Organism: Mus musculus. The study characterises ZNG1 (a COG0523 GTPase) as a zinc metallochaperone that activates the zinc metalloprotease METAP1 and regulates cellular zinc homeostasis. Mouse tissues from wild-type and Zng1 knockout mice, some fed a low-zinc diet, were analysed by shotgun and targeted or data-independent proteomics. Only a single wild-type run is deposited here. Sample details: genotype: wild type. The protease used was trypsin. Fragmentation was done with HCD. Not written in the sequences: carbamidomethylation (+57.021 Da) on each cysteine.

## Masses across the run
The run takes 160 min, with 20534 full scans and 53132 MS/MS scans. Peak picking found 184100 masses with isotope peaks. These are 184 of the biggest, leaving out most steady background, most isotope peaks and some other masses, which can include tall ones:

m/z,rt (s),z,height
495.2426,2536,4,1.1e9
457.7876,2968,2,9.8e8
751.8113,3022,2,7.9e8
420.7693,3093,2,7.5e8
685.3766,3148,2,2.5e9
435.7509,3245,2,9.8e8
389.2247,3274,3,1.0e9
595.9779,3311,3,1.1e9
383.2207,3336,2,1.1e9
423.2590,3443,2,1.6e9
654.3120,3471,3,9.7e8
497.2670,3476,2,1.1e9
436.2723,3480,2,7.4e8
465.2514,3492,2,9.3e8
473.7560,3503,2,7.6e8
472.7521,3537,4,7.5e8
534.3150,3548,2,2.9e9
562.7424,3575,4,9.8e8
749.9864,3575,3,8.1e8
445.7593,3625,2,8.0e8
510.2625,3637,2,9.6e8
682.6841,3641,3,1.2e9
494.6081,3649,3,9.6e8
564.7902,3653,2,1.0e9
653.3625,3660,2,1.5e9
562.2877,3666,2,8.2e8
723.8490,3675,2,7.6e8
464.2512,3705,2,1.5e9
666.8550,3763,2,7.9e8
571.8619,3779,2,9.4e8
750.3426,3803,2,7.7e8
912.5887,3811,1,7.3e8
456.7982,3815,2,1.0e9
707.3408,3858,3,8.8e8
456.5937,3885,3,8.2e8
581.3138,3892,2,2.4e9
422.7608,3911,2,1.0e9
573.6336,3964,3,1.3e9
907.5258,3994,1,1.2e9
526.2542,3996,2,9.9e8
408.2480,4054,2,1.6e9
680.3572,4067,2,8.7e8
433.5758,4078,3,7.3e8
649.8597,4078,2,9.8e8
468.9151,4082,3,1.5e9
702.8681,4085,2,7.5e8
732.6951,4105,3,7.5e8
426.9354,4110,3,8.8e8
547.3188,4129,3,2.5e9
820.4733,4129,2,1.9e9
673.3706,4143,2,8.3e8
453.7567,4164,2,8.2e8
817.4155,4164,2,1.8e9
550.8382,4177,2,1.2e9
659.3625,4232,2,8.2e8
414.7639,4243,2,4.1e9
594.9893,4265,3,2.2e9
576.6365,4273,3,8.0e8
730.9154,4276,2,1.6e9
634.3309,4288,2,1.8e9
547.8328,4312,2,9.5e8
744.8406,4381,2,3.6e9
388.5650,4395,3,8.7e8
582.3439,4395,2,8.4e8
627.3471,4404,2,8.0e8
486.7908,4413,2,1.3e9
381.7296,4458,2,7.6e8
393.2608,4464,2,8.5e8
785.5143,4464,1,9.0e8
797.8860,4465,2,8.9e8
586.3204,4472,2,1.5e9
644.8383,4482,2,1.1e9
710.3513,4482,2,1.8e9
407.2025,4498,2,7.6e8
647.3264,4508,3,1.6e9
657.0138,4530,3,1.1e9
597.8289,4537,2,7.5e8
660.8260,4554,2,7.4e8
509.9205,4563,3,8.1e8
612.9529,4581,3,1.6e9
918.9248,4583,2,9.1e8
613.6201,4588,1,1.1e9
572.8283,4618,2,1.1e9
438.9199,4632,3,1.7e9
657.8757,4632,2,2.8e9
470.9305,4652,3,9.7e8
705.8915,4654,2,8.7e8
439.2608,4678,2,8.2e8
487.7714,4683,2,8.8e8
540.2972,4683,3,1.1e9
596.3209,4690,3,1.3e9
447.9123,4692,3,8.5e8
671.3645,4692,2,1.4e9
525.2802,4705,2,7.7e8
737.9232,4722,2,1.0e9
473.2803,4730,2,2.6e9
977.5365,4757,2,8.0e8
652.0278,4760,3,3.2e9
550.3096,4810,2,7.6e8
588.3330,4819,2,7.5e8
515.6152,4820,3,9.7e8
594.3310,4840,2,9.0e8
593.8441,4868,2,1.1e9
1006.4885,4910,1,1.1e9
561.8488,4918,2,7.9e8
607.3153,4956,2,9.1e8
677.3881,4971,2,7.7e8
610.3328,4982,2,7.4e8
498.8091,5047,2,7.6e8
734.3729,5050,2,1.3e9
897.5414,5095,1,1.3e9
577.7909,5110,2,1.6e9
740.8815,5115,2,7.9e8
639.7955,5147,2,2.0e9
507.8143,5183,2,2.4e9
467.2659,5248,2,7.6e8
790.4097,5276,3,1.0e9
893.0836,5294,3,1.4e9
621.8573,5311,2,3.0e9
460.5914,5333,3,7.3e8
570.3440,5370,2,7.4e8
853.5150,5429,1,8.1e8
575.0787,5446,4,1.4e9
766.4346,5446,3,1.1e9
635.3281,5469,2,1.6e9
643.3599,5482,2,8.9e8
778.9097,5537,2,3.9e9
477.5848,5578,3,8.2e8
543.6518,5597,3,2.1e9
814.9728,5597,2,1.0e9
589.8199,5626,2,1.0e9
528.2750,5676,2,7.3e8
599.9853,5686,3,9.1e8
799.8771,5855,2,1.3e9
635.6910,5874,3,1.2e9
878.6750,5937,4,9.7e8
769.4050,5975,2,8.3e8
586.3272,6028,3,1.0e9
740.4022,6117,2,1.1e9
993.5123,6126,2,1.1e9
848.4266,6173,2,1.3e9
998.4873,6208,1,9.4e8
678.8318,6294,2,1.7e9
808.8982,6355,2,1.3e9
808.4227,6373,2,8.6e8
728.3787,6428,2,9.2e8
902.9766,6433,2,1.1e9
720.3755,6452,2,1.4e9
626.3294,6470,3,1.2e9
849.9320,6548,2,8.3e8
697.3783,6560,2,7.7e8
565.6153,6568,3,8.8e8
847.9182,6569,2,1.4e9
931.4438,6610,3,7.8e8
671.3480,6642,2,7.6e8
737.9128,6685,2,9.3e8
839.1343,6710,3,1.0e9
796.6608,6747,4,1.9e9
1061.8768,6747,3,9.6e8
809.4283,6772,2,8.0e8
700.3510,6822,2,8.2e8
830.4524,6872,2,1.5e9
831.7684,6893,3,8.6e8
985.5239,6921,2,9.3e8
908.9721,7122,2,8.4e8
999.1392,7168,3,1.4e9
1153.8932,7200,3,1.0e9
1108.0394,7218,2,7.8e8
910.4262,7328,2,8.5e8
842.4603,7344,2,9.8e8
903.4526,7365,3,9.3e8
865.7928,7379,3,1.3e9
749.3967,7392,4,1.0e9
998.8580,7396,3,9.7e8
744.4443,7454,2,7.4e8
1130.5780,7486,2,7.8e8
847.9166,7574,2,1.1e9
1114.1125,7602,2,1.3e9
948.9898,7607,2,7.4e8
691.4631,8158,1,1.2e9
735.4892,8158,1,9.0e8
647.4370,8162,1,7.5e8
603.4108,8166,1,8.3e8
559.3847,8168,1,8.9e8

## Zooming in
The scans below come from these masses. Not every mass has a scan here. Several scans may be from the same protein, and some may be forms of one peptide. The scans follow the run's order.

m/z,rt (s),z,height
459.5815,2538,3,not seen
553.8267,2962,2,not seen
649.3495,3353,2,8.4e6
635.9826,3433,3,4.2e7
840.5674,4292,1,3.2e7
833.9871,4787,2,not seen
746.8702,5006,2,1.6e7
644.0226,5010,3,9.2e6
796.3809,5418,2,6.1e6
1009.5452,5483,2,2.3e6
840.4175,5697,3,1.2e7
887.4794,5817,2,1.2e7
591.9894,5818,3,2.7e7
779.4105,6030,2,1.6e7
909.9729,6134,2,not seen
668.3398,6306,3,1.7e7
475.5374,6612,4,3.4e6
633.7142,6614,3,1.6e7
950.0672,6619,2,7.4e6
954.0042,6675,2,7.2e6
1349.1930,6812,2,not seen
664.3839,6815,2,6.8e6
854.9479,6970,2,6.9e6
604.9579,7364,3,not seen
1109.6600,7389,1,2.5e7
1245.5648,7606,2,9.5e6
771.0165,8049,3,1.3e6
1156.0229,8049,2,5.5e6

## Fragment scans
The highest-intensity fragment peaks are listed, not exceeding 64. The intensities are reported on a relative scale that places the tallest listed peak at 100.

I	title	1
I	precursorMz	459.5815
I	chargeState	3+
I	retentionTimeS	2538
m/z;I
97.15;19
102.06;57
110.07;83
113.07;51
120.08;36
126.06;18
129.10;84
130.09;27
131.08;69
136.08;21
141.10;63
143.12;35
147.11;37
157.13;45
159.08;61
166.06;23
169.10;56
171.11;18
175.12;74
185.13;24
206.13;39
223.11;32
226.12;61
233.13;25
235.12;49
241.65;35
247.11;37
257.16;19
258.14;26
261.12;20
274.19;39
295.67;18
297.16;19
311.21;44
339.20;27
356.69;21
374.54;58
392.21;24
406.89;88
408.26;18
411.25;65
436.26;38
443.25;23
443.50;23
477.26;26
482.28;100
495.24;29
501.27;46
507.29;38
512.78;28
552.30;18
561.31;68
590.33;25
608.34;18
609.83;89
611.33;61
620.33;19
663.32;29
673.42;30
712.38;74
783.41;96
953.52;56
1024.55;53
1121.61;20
Peptide call: GTPPAGLATEAHVR, almost certain, 99%
Peaks accounted for: [(482.28, "y4"), (783.41, "y7"), (609.83, "y12++"), (406.89, "y12+++"), (110.07, "imm. H"), (712.38, "y6"), (175.12, "y1"), (131.08, "a2"), (561.31, "y11++"), (411.25, "y3"), (141.10, "internal-PA-CO"), (611.33, "y5"), (159.08, "b2"), (226.12, "internal-PAG"), (374.54, "y11+++"), (102.06, "imm. E"), (169.10, "internal-PA"), (953.52, "y9"), (1024.55, "y10"), (157.13, "internal-LA-CO"), (274.19, "y2"), (206.13, "y3++"), (436.26, "internal-PPAGL"), (507.29, "internal-PPAGLA"), (143.12, "internal-GL-CO"), (241.65, "y4++"), (512.78, "y10++"), (339.20, "internal-PAGL"), (477.26, "y9++"), (392.21, "y7++"), (185.13, "internal-LA"), (356.69, "y6++"), (1121.61, "y11"), (297.16, "y5-H2O++"), (257.16, "y2-NH3"), (171.11, "internal-GL"), (552.30, "y11-H2O++")]

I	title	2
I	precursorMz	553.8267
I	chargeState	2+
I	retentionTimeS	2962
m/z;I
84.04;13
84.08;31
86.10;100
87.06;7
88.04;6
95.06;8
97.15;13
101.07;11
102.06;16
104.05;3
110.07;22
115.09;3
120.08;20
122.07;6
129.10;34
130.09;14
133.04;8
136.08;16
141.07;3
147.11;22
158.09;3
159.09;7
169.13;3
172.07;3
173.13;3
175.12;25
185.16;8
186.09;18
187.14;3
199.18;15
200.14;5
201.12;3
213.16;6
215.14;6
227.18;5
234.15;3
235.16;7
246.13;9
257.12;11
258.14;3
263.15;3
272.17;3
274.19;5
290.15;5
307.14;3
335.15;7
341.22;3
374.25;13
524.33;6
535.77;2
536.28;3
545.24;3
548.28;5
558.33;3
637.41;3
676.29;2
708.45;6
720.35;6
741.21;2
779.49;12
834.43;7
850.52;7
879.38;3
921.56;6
Peptide call: ANAAAALHVLR, almost certain, 99%
Peaks accounted for: [(86.10, "imm. L/I"), (175.12, "y1"), (110.07, "imm. H"), (186.09, "b2"), (779.49, "y7"), (257.12, "b3"), (850.52, "y8"), (87.06, "imm. N"), (708.45, "y6"), (921.56, "y9"), (524.33, "y4"), (637.41, "y5"), (158.09, "a2")]

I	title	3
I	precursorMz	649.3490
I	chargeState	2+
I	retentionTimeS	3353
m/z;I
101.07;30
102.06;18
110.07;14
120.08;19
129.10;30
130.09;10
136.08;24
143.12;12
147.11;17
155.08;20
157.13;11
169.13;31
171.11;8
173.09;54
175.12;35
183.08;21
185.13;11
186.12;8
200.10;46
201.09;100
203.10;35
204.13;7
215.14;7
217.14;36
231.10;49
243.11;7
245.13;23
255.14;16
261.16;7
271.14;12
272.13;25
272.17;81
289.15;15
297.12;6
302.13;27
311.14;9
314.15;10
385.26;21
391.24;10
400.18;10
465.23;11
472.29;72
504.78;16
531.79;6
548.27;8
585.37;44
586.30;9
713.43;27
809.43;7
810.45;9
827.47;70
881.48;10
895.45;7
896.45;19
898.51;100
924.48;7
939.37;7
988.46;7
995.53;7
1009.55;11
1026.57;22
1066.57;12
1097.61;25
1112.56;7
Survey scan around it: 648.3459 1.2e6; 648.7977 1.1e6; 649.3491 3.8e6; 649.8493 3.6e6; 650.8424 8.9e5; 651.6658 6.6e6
Peptide call: AEAQANQISLPR, almost certain, 99%
Peaks accounted for: [(898.51, "y8"), (201.09, "b2"), (272.17, "y2"), (472.29, "y4"), (827.47, "y7"), (173.09, "a2"), (200.10, "internal-AQ"), (585.37, "y5"), (175.12, "y1"), (101.07, "imm. Q"), (713.43, "y6"), (272.13, "b3"), (1097.61, "y10"), (1026.57, "y9"), (183.08, "b2-H2O"), (385.26, "y3"), (102.06, "imm. E"), (504.78, "y9-H2O++"), (255.14, "y2-NH3"), (271.14, "internal-AQA"), (1009.55, "y9-NH3"), (881.48, "y8-NH3"), (314.15, "internal-QAN"), (400.18, "b4"), (810.45, "y7-NH3"), (243.11, "internal-NQ")]

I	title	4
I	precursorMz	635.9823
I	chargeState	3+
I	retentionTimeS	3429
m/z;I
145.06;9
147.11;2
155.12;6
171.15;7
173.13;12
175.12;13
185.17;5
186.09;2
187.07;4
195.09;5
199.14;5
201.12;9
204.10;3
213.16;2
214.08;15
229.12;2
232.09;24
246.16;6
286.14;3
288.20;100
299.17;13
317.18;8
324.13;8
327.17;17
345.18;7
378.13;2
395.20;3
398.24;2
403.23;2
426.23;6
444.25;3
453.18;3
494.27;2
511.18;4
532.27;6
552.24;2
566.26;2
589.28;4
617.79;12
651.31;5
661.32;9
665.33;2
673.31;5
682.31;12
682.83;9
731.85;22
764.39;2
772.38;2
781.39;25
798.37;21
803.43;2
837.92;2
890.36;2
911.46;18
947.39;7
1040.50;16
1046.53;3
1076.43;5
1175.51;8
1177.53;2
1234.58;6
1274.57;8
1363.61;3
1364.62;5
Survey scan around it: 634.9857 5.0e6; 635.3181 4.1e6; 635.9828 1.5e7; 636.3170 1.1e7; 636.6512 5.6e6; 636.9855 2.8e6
Peptide call: SGSIVVEGHELHEEDIR, almost certain, 99%
Peaks accounted for: [(288.20, "y2"), (781.39, "y13++"), (232.09, "b3"), (731.85, "y12++"), (798.37, "y6"), (911.46, "y7"), (327.17, "b4-H2O"), (1040.50, "y8"), (214.08, "b3-H2O"), (175.12, "y1"), (173.13, "internal-SI-CO"), (682.31, "y11++"), (617.79, "y10++"), (661.32, "y5"), (145.06, "b2"), (201.12, "internal-SI"), (317.18, "a4"), (324.13, "internal-EGH"), (171.15, "internal-VV-CO"), (345.18, "b4"), (426.23, "b5-H2O"), (1234.58, "y10"), (532.27, "y4"), (673.31, "y11-H2O++"), (185.17, "internal-IV-CO"), (199.14, "internal-VV"), (195.09, "internal-GH"), (187.07, "internal-EG"), (589.28, "y9++"), (511.18, "internal-HEED"), (204.10, "a3"), (286.14, "internal-VEG"), (444.25, "b5"), (1363.61, "y11"), (453.18, "internal-EGHE"), (403.23, "y3"), (229.12, "internal-VE"), (213.16, "internal-IV"), (837.92, "y14++"), (772.38, "y13-H2O++")]

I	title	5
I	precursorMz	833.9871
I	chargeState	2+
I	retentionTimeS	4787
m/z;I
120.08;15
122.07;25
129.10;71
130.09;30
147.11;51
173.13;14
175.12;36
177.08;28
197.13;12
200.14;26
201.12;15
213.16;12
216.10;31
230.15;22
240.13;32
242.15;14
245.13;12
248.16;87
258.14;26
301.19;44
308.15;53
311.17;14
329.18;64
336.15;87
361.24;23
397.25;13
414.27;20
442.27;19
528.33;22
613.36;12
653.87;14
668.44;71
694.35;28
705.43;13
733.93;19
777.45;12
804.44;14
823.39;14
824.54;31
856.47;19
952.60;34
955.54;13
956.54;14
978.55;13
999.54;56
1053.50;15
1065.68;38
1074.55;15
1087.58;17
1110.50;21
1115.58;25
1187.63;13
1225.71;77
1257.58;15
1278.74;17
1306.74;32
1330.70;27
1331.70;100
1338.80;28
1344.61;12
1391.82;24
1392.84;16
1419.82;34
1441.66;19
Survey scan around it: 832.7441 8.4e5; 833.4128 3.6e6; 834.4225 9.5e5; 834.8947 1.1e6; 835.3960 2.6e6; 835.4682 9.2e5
Peptide call: LSGALCLQRPPLITK, almost certain, 99%
Peaks accounted for: [(248.16, "y2"), (1225.71, "y10"), (668.44, "y6"), (129.10, "y1-H2O"), (329.18, "b4"), (999.54, "b9"), (147.11, "y1"), (301.19, "a4"), (1065.68, "y9"), (952.60, "y8"), (1419.82, "b13"), (240.13, "b3-H2O"), (1306.74, "b12"), (824.54, "y7"), (216.10, "internal-SGA"), (130.09, "y1-NH3"), (1338.80, "y11"), (258.14, "b3"), (1391.82, "y12-H2O"), (361.24, "y3"), (230.15, "a3"), (414.27, "a5"), (442.27, "b5"), (733.93, "y13++"), (1278.74, "a12"), (201.12, "b2"), (173.13, "a2"), (242.15, "internal-LQ"), (311.17, "b4-H2O"), (653.87, "b12++"), (777.45, "y14++"), (613.36, "y10++")]
Likely co-fragmented peptide: NLPSFGTEEPAYSTR, 2+, precursor 834.90. Ions: y1 175.12, y6 694.35, y7 823.39, y10 1110.50, y11 1257.58, y12 1344.61, y13 1441.66

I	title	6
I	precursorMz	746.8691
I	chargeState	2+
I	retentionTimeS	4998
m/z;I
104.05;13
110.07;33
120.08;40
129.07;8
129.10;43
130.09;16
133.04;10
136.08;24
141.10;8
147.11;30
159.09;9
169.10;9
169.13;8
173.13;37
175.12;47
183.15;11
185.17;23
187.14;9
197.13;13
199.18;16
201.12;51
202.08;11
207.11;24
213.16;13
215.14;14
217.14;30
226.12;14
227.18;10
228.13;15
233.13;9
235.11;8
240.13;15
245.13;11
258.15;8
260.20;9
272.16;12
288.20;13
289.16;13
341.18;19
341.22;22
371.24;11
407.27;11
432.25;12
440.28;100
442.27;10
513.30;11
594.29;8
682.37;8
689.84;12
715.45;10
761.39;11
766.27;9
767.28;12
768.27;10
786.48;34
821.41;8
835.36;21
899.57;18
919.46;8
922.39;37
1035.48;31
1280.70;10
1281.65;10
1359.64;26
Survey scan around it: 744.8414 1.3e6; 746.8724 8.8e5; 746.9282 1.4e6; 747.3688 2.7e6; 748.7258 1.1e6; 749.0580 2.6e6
Peptide call: SLASVLSGACDGEVK, almost certain, 99%
Peaks accounted for: [(201.12, "b2"), (129.10, "y1-H2O"), (173.13, "a2"), (922.39, "y9"), (1035.48, "y10"), (147.11, "y1"), (835.36, "y8"), (341.18, "b4-H2O"), (130.09, "y1-NH3"), (240.13, "internal-ASV-H2O"), (432.25, "y4"), (272.16, "b3"), (133.04, "imm. C(cam)"), (258.15, "internal-ASV")]

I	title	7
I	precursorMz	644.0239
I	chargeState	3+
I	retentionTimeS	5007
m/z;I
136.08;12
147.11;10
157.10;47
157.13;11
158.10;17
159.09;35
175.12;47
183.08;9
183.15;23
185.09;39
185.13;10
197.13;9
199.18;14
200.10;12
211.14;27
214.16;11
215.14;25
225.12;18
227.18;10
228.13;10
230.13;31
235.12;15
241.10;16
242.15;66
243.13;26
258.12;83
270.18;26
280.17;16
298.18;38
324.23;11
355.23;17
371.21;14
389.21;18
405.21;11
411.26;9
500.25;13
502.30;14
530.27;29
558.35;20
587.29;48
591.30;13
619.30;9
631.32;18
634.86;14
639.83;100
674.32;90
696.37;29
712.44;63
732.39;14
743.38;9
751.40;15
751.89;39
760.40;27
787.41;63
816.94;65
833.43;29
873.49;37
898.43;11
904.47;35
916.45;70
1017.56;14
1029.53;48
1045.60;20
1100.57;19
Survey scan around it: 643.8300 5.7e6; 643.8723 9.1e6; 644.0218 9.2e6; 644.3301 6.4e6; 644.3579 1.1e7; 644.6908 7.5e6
Peptide call: SPLLQLPHIEEDNLRR, almost certain, 99%
Peaks accounted for: [(639.83, "y10++"), (816.94, "y13++"), (157.10, "a2"), (175.12, "y1"), (185.09, "b2"), (751.89, "y12-NH3++"), (298.18, "b3"), (873.49, "y14++"), (696.37, "y11++"), (760.40, "y12++"), (270.18, "a3"), (558.35, "y4"), (631.32, "y10-NH3++"), (355.23, "internal-LLQ"), (280.17, "b3-H2O"), (751.40, "y12-H2O++"), (591.30, "y9++"), (324.23, "internal-PLL"), (411.26, "b4")]
Likely co-fragmented peptide: WAIELSGPGGGSR, 2+, precursor 643.83. Ions: b2 258.12, b3 371.21, b4 500.25, y6 530.27, y7 587.29, y8 674.32, y9 787.41, y10 916.45, y11 1029.53, y12 1100.57

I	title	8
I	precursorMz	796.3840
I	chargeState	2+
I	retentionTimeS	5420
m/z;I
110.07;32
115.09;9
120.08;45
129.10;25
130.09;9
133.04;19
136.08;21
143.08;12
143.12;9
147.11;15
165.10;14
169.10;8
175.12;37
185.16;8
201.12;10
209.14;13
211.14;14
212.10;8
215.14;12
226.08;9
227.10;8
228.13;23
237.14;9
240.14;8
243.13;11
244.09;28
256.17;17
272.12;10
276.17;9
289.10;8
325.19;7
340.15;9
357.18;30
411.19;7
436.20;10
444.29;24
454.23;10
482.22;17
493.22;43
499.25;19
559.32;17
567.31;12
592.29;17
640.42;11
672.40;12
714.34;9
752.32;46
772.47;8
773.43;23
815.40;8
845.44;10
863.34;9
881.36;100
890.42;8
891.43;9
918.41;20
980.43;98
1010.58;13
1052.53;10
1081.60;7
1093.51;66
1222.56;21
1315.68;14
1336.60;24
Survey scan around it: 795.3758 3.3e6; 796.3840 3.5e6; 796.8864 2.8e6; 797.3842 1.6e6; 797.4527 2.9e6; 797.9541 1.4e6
Peptide call: AALNELVECVGCTR, almost certain, 99%
Peaks accounted for: [(881.36, "y7"), (980.43, "y8"), (1093.51, "y9"), (752.32, "y6"), (493.22, "y4"), (175.12, "y1"), (357.18, "internal-LNE"), (244.09, "internal-NE"), (1336.60, "y11"), (228.13, "internal-LN"), (1222.56, "y10"), (133.04, "imm. C(cam)"), (499.25, "b5"), (592.29, "y5"), (256.17, "b3"), (482.22, "b5-NH3"), (143.08, "b2"), (215.14, "internal-EL-CO"), (243.13, "internal-EL"), (436.20, "y3"), (276.17, "y2"), (115.09, "a2"), (226.08, "internal-NE-H2O"), (863.34, "y7-H2O")]

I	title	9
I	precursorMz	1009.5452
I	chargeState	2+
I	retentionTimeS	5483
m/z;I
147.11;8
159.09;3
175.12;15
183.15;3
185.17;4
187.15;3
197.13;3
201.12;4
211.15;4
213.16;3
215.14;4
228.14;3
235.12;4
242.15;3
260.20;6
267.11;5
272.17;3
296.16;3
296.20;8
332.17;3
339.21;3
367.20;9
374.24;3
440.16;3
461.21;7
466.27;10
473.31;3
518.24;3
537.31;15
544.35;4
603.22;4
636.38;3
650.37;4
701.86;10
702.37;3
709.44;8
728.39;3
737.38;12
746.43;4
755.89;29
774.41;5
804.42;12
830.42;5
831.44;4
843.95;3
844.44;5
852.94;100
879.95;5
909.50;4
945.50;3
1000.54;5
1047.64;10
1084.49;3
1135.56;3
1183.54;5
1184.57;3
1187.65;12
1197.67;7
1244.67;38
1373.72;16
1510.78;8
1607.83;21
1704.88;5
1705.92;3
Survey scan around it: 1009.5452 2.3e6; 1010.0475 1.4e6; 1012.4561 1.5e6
Peptide call: LSLPPHEGPGGNLVAGALYR, highly likely, 90%
Peaks accounted for: [(852.94, "y17++"), (1244.67, "y13"), (755.89, "y15++"), (1607.83, "y16"), (1373.72, "y14"), (175.12, "y1"), (1187.65, "y12"), (804.42, "y16++"), (1510.78, "y15"), (296.20, "b3-H2O"), (461.21, "internal-PPHE"), (844.44, "y17-NH3++"), (267.11, "internal-HE"), (1704.88, "y17"), (774.41, "b7"), (1000.54, "parent-H2O++"), (235.12, "internal-PH"), (201.12, "b2"), (185.17, "internal-LV-CO"), (909.50, "y18++"), (650.37, "y6"), (211.15, "internal-LP"), (831.44, "b8"), (228.14, "internal-NL"), (843.95, "y17-H2O++"), (213.16, "internal-LV"), (332.17, "internal-PPH"), (242.15, "internal-GAL"), (183.15, "internal-LP-CO")]

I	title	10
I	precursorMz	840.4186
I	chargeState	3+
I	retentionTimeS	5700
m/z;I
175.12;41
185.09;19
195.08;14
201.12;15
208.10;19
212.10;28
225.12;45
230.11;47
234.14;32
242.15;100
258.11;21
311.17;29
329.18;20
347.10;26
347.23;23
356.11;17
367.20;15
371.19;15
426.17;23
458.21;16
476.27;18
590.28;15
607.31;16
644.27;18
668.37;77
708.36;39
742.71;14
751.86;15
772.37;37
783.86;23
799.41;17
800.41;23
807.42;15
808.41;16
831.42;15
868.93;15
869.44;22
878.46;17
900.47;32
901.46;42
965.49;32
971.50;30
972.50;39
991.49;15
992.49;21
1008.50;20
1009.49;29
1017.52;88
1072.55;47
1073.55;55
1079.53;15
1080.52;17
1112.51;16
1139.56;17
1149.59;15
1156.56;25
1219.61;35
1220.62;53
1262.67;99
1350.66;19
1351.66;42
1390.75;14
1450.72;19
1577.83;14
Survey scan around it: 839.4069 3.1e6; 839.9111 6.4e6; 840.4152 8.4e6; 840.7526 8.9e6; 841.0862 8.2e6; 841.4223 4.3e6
Peptide call: IQEDPSLCGEKPSISAVTMELSK, almost certain, 99%
Peaks accounted for: [(242.15, "b2"), (1262.67, "y12"), (1017.52, "y19++"), (225.12, "b2-NH3"), (708.36, "y6"), (965.49, "y9"), (234.14, "y2"), (347.10, "internal-CGE"), (347.23, "y3"), (869.44, "y16++ iso1"), (1008.50, "y19-H2O++"), (644.27, "internal-PSLCGE"), (476.27, "y4"), (878.46, "y8"), (1139.56, "y21++"), (458.21, "internal-PSLC"), (607.31, "y5"), (868.93, "y16++"), (371.19, "b3"), (807.42, "y7"), (590.28, "y5-NH3"), (1390.75, "y13")]

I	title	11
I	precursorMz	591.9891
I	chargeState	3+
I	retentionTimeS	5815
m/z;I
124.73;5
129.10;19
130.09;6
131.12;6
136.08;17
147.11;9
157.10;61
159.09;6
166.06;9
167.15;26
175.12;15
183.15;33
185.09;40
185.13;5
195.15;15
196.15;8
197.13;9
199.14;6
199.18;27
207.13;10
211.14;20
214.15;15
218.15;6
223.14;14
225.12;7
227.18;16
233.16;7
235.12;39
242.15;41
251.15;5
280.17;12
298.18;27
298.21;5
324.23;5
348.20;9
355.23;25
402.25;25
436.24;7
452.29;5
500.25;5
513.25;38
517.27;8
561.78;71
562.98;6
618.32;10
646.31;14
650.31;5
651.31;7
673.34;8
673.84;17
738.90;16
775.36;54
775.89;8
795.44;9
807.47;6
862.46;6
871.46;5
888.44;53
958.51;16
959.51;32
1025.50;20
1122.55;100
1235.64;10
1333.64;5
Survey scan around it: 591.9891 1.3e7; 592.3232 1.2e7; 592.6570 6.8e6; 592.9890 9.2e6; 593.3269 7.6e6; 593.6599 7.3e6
Compared with scan 7, the neutral mass is about 156.10 Da lighter. The peaks in common include scan 7's b2, b3 and y1. Shifted by that mass, divided by the ion's charge: that scan's y4 to 402.25 (y3 here), y9++ to 513.25 (y8++ here), y10++ to 561.78 (y9++ here), y11++ to 618.32 (y10++ here), y13++ to 738.90 (y12++ here).
Peptide call: SPLLQLPHIEEDNLR, almost certain, 99%
Peaks accounted for: [(1122.55, "y9"), (561.78, "y9++"), (157.10, "a2"), (775.36, "y6"), (888.44, "y7"), (242.15, "internal-LQ"), (185.09, "b2"), (235.12, "internal-PH"), (513.25, "y8++"), (183.15, "internal-PL-CO"), (298.18, "b3"), (199.18, "internal-LL-CO"), (355.23, "internal-LLQ"), (402.25, "y3"), (211.14, "internal-PL"), (1025.50, "y8"), (673.84, "y11-NH3++"), (738.90, "y12++"), (227.18, "internal-LL"), (214.15, "internal-LQ-CO"), (175.12, "y1"), (646.31, "y5"), (280.17, "b3-H2O"), (207.13, "internal-PH-CO"), (1235.64, "y10"), (618.32, "y10++"), (348.20, "internal-LPH"), (795.44, "y13++"), (673.34, "y11-H2O++"), (517.27, "y4"), (562.98, "y14+++"), (452.29, "internal-PLLQ"), (500.25, "y4-NH3"), (251.15, "internal-HI"), (324.23, "internal-PLL")]

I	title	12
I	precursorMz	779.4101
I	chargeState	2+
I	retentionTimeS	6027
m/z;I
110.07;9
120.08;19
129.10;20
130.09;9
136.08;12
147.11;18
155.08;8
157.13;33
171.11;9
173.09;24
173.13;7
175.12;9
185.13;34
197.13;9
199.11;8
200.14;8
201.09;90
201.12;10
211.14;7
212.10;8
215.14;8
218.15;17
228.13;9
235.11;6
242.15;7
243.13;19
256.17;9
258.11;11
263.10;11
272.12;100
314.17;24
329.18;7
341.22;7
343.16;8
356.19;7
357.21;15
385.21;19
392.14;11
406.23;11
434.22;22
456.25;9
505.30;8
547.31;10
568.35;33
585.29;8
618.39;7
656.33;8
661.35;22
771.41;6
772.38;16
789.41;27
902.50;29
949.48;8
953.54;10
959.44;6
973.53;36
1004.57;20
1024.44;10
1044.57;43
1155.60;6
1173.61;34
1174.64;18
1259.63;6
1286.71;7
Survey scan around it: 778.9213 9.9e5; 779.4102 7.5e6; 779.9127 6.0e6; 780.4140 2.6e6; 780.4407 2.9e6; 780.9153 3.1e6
Peptide call: AEALEAAIQNLSEAK, almost certain, 99%
Peaks accounted for: [(272.12, "b3"), (201.09, "b2"), (1044.57, "y10"), (973.53, "y9"), (185.13, "internal-AL"), (1173.61, "y11"), (157.13, "internal-AL-CO"), (902.50, "y8"), (789.41, "y7"), (314.17, "internal-EAL"), (173.09, "a2"), (434.22, "y4"), (661.35, "y6"), (129.10, "y1-H2O"), (243.13, "internal-LE"), (385.21, "b4"), (147.11, "y1"), (218.15, "y2"), (772.38, "y7-NH3"), (357.21, "a4"), (201.12, "y2-NH3"), (547.31, "y5"), (130.09, "y1-NH3"), (256.17, "internal-AAI"), (228.13, "internal-NL"), (585.29, "b6"), (656.33, "b7"), (200.14, "y2-H2O"), (215.14, "internal-LE-CO"), (242.15, "internal-IQ"), (356.19, "internal-IQN"), (329.18, "y3-H2O"), (1286.71, "y12"), (1155.60, "y11-H2O")]

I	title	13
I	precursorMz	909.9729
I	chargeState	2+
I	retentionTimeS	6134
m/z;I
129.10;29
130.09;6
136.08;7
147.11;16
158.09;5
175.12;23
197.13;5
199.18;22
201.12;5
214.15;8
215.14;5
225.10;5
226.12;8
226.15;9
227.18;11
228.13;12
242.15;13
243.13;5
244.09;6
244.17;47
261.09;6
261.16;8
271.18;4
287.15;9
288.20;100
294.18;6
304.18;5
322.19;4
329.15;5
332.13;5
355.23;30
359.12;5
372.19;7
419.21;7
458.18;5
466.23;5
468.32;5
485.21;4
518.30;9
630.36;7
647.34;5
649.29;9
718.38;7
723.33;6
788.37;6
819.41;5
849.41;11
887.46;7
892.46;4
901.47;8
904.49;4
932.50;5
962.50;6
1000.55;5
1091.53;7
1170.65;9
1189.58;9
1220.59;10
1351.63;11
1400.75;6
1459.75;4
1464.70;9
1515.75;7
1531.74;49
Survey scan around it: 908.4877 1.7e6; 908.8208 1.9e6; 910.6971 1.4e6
Peptide call: FRDTEGLIQEINDLR, almost certain, 98%
Peaks accounted for: [(288.20, "y2"), (1531.74, "b13"), (355.23, "internal-LIQ"), (175.12, "y1"), (199.18, "internal-LI-CO"), (242.15, "internal-IQ"), (228.13, "internal-IN"), (227.18, "internal-LI"), (287.15, "b2-NH3"), (1170.65, "y10"), (649.29, "b5"), (1189.58, "b10"), (901.47, "parent-NH3++"), (214.15, "internal-IQ-CO"), (887.46, "y7"), (1515.75, "y13"), (419.21, "b3"), (630.36, "y5"), (1400.75, "y12"), (819.41, "b7"), (1000.55, "y8"), (215.14, "internal-EI-CO"), (932.50, "b8"), (158.09, "y1-NH3"), (243.13, "internal-EI"), (304.18, "b2"), (904.49, "a8"), (271.18, "y2-NH3")]

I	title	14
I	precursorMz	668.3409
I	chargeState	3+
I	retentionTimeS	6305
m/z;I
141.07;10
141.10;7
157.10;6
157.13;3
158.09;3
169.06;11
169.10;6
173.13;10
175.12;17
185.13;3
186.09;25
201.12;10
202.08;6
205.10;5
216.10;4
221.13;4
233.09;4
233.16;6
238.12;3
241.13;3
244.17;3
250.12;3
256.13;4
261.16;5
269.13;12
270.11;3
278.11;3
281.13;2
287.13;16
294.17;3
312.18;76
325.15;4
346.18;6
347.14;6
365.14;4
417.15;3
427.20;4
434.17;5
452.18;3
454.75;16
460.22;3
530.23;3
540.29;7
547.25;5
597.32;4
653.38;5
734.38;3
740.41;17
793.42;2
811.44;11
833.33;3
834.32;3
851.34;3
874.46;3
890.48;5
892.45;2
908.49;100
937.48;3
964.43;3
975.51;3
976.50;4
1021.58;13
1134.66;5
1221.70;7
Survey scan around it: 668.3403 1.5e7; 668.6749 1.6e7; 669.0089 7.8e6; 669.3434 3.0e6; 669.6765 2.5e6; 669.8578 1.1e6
Peptide call: ANTMSNYSLLPASLLDHR, almost certain, 99%
Peaks accounted for: [(908.49, "y8"), (312.18, "y2"), (186.09, "b2"), (175.12, "y1"), (740.41, "y6"), (454.75, "y8++"), (287.13, "b3"), (1021.58, "y9"), (269.13, "b3-H2O"), (169.06, "b2-NH3"), (811.44, "y7"), (173.13, "internal-SL-CO"), (201.12, "internal-SL"), (540.29, "y4"), (141.10, "internal-PA-CO"), (1221.70, "y11"), (169.10, "internal-PA"), (202.08, "internal-SN"), (347.14, "internal-SNY-H2O"), (1134.66, "y10"), (653.38, "y5"), (890.48, "y8-H2O"), (205.10, "y3-H2O++"), (233.09, "internal-TM"), (365.14, "internal-SNY"), (597.32, "internal-PASLLD"), (216.10, "internal-NT"), (256.13, "internal-PAS"), (294.17, "y2-H2O"), (278.11, "internal-NY"), (238.12, "internal-PAS-H2O"), (851.34, "b8-H2O"), (270.11, "b3-NH3"), (964.43, "b9-H2O"), (250.12, "internal-NY-CO"), (452.18, "internal-SNYS"), (158.09, "a2"), (793.42, "y14++")]

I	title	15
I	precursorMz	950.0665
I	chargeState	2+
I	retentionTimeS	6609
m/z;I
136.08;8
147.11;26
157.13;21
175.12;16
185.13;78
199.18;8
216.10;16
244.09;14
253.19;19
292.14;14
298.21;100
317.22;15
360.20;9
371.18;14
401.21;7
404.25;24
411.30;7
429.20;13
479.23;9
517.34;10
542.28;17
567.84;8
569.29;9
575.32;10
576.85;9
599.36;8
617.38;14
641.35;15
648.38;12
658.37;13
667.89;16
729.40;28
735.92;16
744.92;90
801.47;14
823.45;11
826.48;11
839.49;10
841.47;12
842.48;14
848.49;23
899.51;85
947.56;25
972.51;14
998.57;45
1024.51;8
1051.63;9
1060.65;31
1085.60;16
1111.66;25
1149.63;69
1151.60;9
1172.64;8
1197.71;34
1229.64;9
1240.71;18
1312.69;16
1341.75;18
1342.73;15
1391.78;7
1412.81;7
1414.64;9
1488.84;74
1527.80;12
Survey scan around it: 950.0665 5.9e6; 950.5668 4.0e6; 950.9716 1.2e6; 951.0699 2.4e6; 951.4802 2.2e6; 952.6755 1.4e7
Peptide call: ALLLPGHHLVTVMLSGIK, almost certain, 99%
Peaks accounted for: [(298.21, "b3"), (744.92, "y14++"), (185.13, "b2"), (1488.84, "y14"), (1197.71, "y11"), (1060.65, "y10"), (147.11, "y1"), (947.56, "y9"), (404.25, "y4"), (848.49, "y8"), (157.13, "a2"), (542.28, "internal-PGHHL"), (735.92, "y14-H2O++"), (667.89, "y12++"), (641.35, "internal-PGHHLV"), (317.22, "y3"), (801.47, "y15++"), (292.14, "internal-PGH"), (617.38, "b12-H2O++"), (429.20, "internal-PGHH"), (648.38, "y6"), (517.34, "y5"), (839.49, "b8"), (576.85, "b11++"), (567.84, "b11-H2O++"), (599.36, "y11++"), (411.30, "b4"), (1391.78, "y13")]
Likely co-fragmented peptide: NEEDATELVGLAQAVNAR, 2+, precursor 950.47. Ions: y1 175.12, b2 244.09, y3 360.20, y6 658.37, y7 729.40, y9 899.51, y10 998.57, y11 1111.66, y12 1240.71, y13 1341.75

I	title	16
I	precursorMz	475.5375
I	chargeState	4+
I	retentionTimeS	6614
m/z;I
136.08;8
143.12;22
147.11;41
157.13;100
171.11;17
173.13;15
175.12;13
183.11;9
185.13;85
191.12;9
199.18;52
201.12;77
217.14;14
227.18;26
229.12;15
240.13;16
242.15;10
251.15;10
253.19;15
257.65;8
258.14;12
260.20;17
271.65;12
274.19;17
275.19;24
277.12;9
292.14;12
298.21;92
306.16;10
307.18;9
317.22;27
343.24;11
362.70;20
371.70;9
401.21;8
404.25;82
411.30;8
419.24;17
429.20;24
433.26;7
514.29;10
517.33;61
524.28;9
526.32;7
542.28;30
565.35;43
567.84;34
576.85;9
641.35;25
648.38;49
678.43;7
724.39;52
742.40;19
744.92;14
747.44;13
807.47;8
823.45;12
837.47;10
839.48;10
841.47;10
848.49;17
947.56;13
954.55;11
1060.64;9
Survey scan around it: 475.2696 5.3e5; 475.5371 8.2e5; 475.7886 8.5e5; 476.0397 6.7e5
The same neutral mass as scan 15, at another charge and at about the same time. Recurring here: scan 15's y3, y4, y5, y6, y8, y9, y10 and y14++.
Peptide call: ALLLPGHHLVTVMLSGIK, almost certain, 99%
Peaks accounted for: [(157.13, "a2"), (298.21, "b3"), (185.13, "b2"), (404.25, "y4"), (201.12, "internal-VT"), (517.33, "y5"), (199.18, "internal-LL-CO"), (648.38, "y6"), (147.11, "y1"), (567.84, "b11-H2O++"), (542.28, "internal-PGHHL"), (317.22, "y3"), (227.18, "internal-LL"), (641.35, "internal-PGHHLV"), (429.20, "internal-PGHH"), (143.12, "internal-GI-CO"), (848.49, "y8"), (260.20, "y2"), (171.11, "internal-GI"), (240.13, "internal-LSG-H2O"), (173.13, "internal-VT-CO"), (744.92, "y14++"), (747.44, "y7"), (947.56, "y9"), (292.14, "internal-PGH"), (258.14, "internal-LSG"), (251.15, "internal-HL"), (839.48, "b8"), (183.11, "internal-VT-H2O"), (1060.64, "y10"), (576.85, "b11++"), (411.30, "b4"), (526.32, "b10++")]

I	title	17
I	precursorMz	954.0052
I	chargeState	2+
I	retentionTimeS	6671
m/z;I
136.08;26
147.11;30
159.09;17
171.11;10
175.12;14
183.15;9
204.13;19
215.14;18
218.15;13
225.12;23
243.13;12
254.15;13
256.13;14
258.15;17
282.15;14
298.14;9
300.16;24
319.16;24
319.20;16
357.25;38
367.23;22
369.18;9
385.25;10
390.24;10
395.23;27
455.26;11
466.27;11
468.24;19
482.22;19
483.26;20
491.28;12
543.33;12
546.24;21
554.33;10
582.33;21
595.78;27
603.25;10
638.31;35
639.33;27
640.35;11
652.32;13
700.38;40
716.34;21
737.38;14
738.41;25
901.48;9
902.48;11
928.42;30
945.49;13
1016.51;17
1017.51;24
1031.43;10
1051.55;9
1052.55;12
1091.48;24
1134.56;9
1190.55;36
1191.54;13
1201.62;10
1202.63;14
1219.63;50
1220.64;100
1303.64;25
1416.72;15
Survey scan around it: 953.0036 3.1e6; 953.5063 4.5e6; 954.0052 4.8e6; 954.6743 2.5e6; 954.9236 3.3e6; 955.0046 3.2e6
Peptide call: RDAMELPDYVLLTATAK, almost certain, 99%
Peaks accounted for: [(1190.55, "b10"), (147.11, "y1"), (928.42, "b8"), (595.78, "b10++"), (136.08, "imm. Y"), (1303.64, "b11"), (1091.48, "b9"), (546.24, "b9++"), (716.34, "b6"), (319.20, "y3"), (1416.72, "b12"), (945.49, "parent-NH3++"), (218.15, "y2"), (652.32, "b11++"), (491.28, "y5"), (390.24, "y4")]

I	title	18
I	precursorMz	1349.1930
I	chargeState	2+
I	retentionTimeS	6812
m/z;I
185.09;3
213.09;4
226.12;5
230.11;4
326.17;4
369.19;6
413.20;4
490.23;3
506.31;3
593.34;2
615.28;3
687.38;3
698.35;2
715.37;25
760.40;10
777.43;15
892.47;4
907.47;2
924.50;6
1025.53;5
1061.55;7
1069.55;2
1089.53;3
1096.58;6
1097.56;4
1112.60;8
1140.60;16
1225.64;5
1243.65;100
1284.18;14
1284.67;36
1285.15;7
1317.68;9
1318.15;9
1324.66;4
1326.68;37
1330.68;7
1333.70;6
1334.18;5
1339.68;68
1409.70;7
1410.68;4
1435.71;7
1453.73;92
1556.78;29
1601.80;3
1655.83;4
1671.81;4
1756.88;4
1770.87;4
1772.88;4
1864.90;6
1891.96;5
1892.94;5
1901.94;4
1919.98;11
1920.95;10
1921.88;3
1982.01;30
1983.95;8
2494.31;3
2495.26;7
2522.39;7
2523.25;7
Peptide call: ETVTQRPGATVPTDFATFPSSAFLR via the M+1 peak, almost certain, 99%
Peaks accounted for: [(1243.65, "y11"), (1453.73, "b14"), (1339.68, "parent-H2O++"), (1982.01, "y19"), (1556.78, "y14"), (715.37, "b6"), (1140.60, "b11"), (777.43, "y7"), (1284.18, "y24++"), (1919.98, "b18"), (760.40, "y7-NH3"), (1112.60, "a11"), (1435.71, "b14-H2O"), (924.50, "y8"), (1096.58, "y10"), (1025.53, "y9"), (226.12, "internal-PGA"), (1891.96, "a18"), (1225.64, "y11-H2O"), (1772.88, "b17"), (1756.88, "y16"), (1655.83, "y15"), (1671.81, "b16"), (230.11, "internal-TQ"), (213.09, "b2-H2O"), (1901.94, "b18-H2O"), (413.20, "b4-H2O"), (490.23, "internal-PSSAF"), (185.09, "internal-PS"), (687.38, "a6"), (506.31, "y4"), (593.34, "y5"), (1069.55, "y20++"), (698.35, "b6-NH3"), (907.47, "y8-NH3")]

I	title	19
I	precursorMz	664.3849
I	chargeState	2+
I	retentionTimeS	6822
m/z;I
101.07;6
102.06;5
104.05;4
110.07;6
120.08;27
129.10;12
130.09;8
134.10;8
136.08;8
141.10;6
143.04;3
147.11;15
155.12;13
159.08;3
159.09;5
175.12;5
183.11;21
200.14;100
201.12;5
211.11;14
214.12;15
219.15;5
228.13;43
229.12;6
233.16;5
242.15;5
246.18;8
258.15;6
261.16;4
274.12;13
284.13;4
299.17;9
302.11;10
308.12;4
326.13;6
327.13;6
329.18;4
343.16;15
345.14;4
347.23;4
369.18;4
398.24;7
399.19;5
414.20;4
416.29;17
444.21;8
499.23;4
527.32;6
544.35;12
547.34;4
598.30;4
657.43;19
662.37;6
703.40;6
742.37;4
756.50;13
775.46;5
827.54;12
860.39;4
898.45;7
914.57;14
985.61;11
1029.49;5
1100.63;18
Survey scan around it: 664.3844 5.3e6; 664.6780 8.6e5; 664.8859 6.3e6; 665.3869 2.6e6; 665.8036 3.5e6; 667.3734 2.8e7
Peptide call: NLDASAVIQGLVK, almost certain, 99%
Peaks accounted for: [(200.14, "a2"), (228.13, "b2"), (657.43, "y6"), (1100.63, "y11"), (416.29, "y4"), (147.11, "y1"), (343.16, "b3"), (211.11, "b2-NH3"), (914.57, "y9"), (756.50, "y7"), (129.10, "y1-H2O"), (544.35, "y5"), (827.54, "y8"), (985.61, "y10"), (299.17, "internal-IQG"), (246.18, "y2"), (130.09, "y1-NH3"), (398.24, "internal-VIQG"), (527.32, "y5-NH3"), (229.12, "internal-LD"), (101.07, "imm. Q"), (258.15, "internal-SAV"), (326.13, "b3-NH3"), (242.15, "internal-IQ"), (201.12, "internal-LD-CO"), (345.14, "internal-DASA"), (414.20, "b4"), (329.18, "internal-ASAV"), (159.08, "internal-AS")]
Likely co-fragmented peptide: FVDHVFDEQVIDSLTVK, 3+, precursor 664.34. Ions: y3 347.23, y5 547.34, b5 598.30, y6 662.37, y7 775.46, b7 860.39

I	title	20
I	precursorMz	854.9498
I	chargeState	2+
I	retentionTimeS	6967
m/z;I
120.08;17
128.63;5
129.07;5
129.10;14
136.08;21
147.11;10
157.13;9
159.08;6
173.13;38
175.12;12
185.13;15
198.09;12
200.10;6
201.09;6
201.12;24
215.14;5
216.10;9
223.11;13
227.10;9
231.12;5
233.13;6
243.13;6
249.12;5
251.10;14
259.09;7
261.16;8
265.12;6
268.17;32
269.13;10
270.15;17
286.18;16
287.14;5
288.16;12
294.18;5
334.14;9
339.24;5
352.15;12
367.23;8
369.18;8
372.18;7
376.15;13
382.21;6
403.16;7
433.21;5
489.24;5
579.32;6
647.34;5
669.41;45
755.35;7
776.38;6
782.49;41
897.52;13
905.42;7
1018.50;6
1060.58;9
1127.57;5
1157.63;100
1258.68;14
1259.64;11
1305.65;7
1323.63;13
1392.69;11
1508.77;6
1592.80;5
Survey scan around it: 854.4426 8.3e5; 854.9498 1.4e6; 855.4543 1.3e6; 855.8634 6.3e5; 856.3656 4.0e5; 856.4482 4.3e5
Peptide call: SISYTPYDLPGNLLR, almost certain, 99%
Peaks accounted for: [(1157.63, "y10"), (669.41, "y6"), (782.49, "y7"), (173.13, "a2"), (268.17, "internal-LPG"), (201.12, "b2"), (136.08, "imm. Y"), (270.15, "b3-H2O"), (251.10, "internal-SY"), (1258.68, "y11"), (223.11, "internal-SY-CO"), (897.52, "y8"), (376.15, "internal-PYD"), (175.12, "y1"), (352.15, "internal-SYT"), (288.16, "b3"), (269.13, "internal-PGN"), (1060.58, "y9"), (334.14, "internal-SYT-H2O"), (265.12, "internal-YT"), (579.32, "y10++"), (1508.77, "y13"), (382.21, "internal-LPGN"), (433.21, "b4-H2O"), (489.24, "internal-PYDL")]
Likely co-fragmented peptide: GASAEELLAQSLSSSLLEEKEENK, 3+, precursor 854.77. Ions: b2 129.07, y1 147.11, b3 216.10, y2 261.16, b4 287.14, y5 647.34, y6 776.38, y7 905.42, y8 1018.50, y11 1305.65, y12 1392.69, y14 1592.80

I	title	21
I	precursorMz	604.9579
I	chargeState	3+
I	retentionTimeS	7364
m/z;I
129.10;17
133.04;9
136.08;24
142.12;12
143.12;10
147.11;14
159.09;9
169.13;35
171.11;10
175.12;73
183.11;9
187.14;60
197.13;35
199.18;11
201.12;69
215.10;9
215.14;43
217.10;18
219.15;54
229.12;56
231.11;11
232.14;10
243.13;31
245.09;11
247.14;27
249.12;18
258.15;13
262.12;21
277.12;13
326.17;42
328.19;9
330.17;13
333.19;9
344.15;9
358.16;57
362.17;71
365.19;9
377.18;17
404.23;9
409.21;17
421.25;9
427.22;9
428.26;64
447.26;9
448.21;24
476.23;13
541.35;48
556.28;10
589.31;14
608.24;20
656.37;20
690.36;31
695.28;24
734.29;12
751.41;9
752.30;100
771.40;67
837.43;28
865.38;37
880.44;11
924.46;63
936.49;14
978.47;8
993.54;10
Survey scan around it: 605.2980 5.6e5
Peptide call: FNPVETFLLGSCASDR, almost certain, 99%
Peaks accounted for: [(752.30, "y7"), (175.12, "y1"), (326.17, "internal-PVE"), (865.38, "y8"), (695.28, "y6"), (448.21, "y4"), (262.12, "b2"), (608.24, "y5"), (377.18, "y3"), (258.15, "internal-LGS"), (330.17, "internal-VET"), (734.29, "y7-H2O"), (245.09, "b2-NH3"), (133.04, "imm. C(cam)"), (978.47, "y9")]

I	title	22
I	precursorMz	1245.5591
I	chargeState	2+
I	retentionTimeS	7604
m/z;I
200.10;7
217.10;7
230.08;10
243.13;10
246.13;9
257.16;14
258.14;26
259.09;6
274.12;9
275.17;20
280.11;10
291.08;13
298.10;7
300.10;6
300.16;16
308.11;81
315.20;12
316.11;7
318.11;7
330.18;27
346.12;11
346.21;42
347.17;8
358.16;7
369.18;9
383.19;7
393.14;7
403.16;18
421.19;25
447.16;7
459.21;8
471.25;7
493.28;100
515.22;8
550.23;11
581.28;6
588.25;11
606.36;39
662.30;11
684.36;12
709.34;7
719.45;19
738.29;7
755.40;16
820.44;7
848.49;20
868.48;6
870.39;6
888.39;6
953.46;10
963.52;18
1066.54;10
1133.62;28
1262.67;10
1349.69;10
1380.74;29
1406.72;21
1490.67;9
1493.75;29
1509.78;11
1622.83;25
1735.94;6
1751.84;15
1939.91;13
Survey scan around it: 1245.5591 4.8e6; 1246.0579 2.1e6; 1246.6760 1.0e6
Peptide call: FCLEGMEESGSEGLDELIFAQK via the M+1 peak, highly likely, 90%
Peaks accounted for: [(493.28, "y4"), (308.11, "b2"), (346.21, "y3"), (606.36, "y5"), (1493.75, "y14"), (1133.62, "y10"), (258.14, "y2-NH3"), (421.19, "b3"), (1406.72, "y13"), (848.49, "y7"), (275.17, "y2"), (719.45, "y6"), (403.16, "internal-CLE"), (963.52, "y8"), (300.16, "internal-LEG"), (1751.84, "y16"), (257.16, "y2-H2O"), (1939.91, "y18"), (346.12, "internal-EES"), (550.23, "b4"), (280.11, "a2"), (1349.69, "y12"), (1262.67, "y11"), (243.13, "internal-LE"), (246.13, "internal-CL-CO"), (274.12, "internal-CL"), (347.17, "internal-FAQ"), (738.29, "b6"), (200.10, "internal-AQ"), (447.16, "internal-EGME"), (358.16, "internal-LDE"), (471.25, "internal-LDEL"), (318.11, "internal-EGM"), (300.10, "internal-EGM-H2O"), (259.09, "internal-EE")]

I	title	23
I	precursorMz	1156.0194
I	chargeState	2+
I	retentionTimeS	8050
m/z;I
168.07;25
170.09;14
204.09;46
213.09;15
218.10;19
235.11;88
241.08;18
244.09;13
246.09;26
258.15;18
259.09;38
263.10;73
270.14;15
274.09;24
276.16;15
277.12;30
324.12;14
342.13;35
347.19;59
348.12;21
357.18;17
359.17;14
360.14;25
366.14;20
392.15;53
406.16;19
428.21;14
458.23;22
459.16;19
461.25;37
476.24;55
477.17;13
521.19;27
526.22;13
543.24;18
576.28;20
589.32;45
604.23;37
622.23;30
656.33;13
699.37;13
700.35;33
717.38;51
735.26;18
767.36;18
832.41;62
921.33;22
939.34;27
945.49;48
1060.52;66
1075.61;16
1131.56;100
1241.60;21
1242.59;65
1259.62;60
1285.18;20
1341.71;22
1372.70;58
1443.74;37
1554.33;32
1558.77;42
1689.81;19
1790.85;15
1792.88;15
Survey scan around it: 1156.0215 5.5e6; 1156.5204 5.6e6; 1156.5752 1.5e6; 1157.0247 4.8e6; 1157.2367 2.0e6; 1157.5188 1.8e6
Peptide call: DFEETMDALQADIDQLEAEK, almost certain, 99%
Peaks accounted for: [(1131.56, "y10"), (235.11, "a2"), (263.10, "b2"), (1060.52, "y9"), (1242.59, "y11-NH3"), (832.41, "y7"), (1259.62, "y11"), (347.19, "y3"), (1372.70, "y12"), (476.24, "y4"), (392.15, "b3"), (717.38, "y6"), (945.49, "y8"), (589.32, "y5"), (1558.77, "y14"), (259.09, "internal-EE"), (604.23, "b5-H2O"), (1443.74, "y13"), (342.13, "internal-EET-H2O"), (700.35, "y6-NH3"), (622.23, "b5"), (277.12, "internal-FE"), (521.19, "b4"), (939.34, "b8"), (360.14, "internal-EET"), (921.33, "b8-H2O"), (458.23, "y4-H2O"), (1241.60, "y11-H2O"), (348.12, "internal-TMD"), (1689.81, "y15"), (406.16, "internal-FEE"), (258.15, "y2-H2O"), (735.26, "b6-H2O"), (241.08, "internal-EE-H2O"), (357.18, "internal-IDQ"), (1790.85, "y16"), (276.16, "y2"), (428.21, "internal-DALQ"), (244.09, "internal-DQ"), (699.37, "y6-H2O"), (477.17, "internal-ETMD")]

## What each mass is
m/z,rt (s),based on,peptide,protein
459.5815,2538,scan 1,GTPPAGLATEAHVR,Endod1
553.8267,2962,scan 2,ANAAAALHVLR,Rin1
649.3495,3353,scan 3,AEAQANQISLPR,Commd9
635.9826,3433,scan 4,SGSIVVEGHELHEEDIR,Iars1
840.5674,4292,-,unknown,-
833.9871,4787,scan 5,LSGALCLQRPPLITK,Mrpl46
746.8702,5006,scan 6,SLASVLSGACDGEVK,Dcaf13
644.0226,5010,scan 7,SPLLQLPHIEEDNLRR,Sec63
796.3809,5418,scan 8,AALNELVECVGCTR,Ppp2r5b
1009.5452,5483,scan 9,LSLPPHEGPGGNLVAGALYR,Dctn1
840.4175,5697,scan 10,IQEDPSLCGEKPSISAVTMELSK,Commd9
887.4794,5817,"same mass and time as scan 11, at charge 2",SPLLQLPHIEEDNLR,Sec63
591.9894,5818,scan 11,SPLLQLPHIEEDNLR,Sec63
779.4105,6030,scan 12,AEALEAAIQNLSEAK,Anapc5
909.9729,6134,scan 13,FRDTEGLIQEINDLR,Ppfibp1
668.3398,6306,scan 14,ANTMSNYSLLPASLLDHR,Sult2b1
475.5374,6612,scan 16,ALLLPGHHLVTVMLSGIK,Snd1
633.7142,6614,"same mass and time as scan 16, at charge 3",ALLLPGHHLVTVMLSGIK,Snd1
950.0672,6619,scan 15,ALLLPGHHLVTVMLSGIK,Snd1
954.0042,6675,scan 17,RDAMELPDYVLLTATAK,Ppfibp1
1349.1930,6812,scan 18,ETVTQRPGATVPTDFATFPSSAFLR via the M+1 peak,Dctn1
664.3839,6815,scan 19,NLDASAVIQGLVK,Wdr75
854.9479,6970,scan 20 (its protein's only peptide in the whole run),SISYTPYDLPGNLLR,Lrrc58 (rests on one peptide)
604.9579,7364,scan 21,FNPVETFLLGSCASDR,Dcaf13
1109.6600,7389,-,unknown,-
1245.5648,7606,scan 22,FCLEGMEESGSEGLDELIFAQK via the M+1 peak,Cndp2
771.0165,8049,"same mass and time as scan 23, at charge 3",DFEETMDALQADIDQLEAEK,Dctn1
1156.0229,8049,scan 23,DFEETMDALQADIDQLEAEK,Dctn1

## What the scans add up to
- Scans 3 and 10: 2 peptides of COMM domain-containing protein 9 (Commd9, Q8K2Q0). These scans cover residues 111-122 and 153-175 of its 198 residues.
- Scans 6 and 21: 2 peptides of DDB1- and CUL4-associated factor 13 (Dcaf13, Q6PAC3). These scans cover residues 78-92 and 204-219 of its 445 residues.
- Scans 7 and 11: 2 peptides of Translocation protein SEC63 homolog (Sec63, Q8VHE0). These scans cover residues 382-397 of its 760 residues.
- Scans 9, 18 and 23: 3 peptides of Dynactin subunit 1 (Dctn1, O08788). These scans cover residues 1011-1030, 1134-1153 and 1212-1236 of its 1281 residues.
- Scans 13 and 17: 2 peptides of Liprin-beta-1 (Ppfibp1, Q8C8U0). These scans cover residues 197-211 and 842-858 of its 969 residues.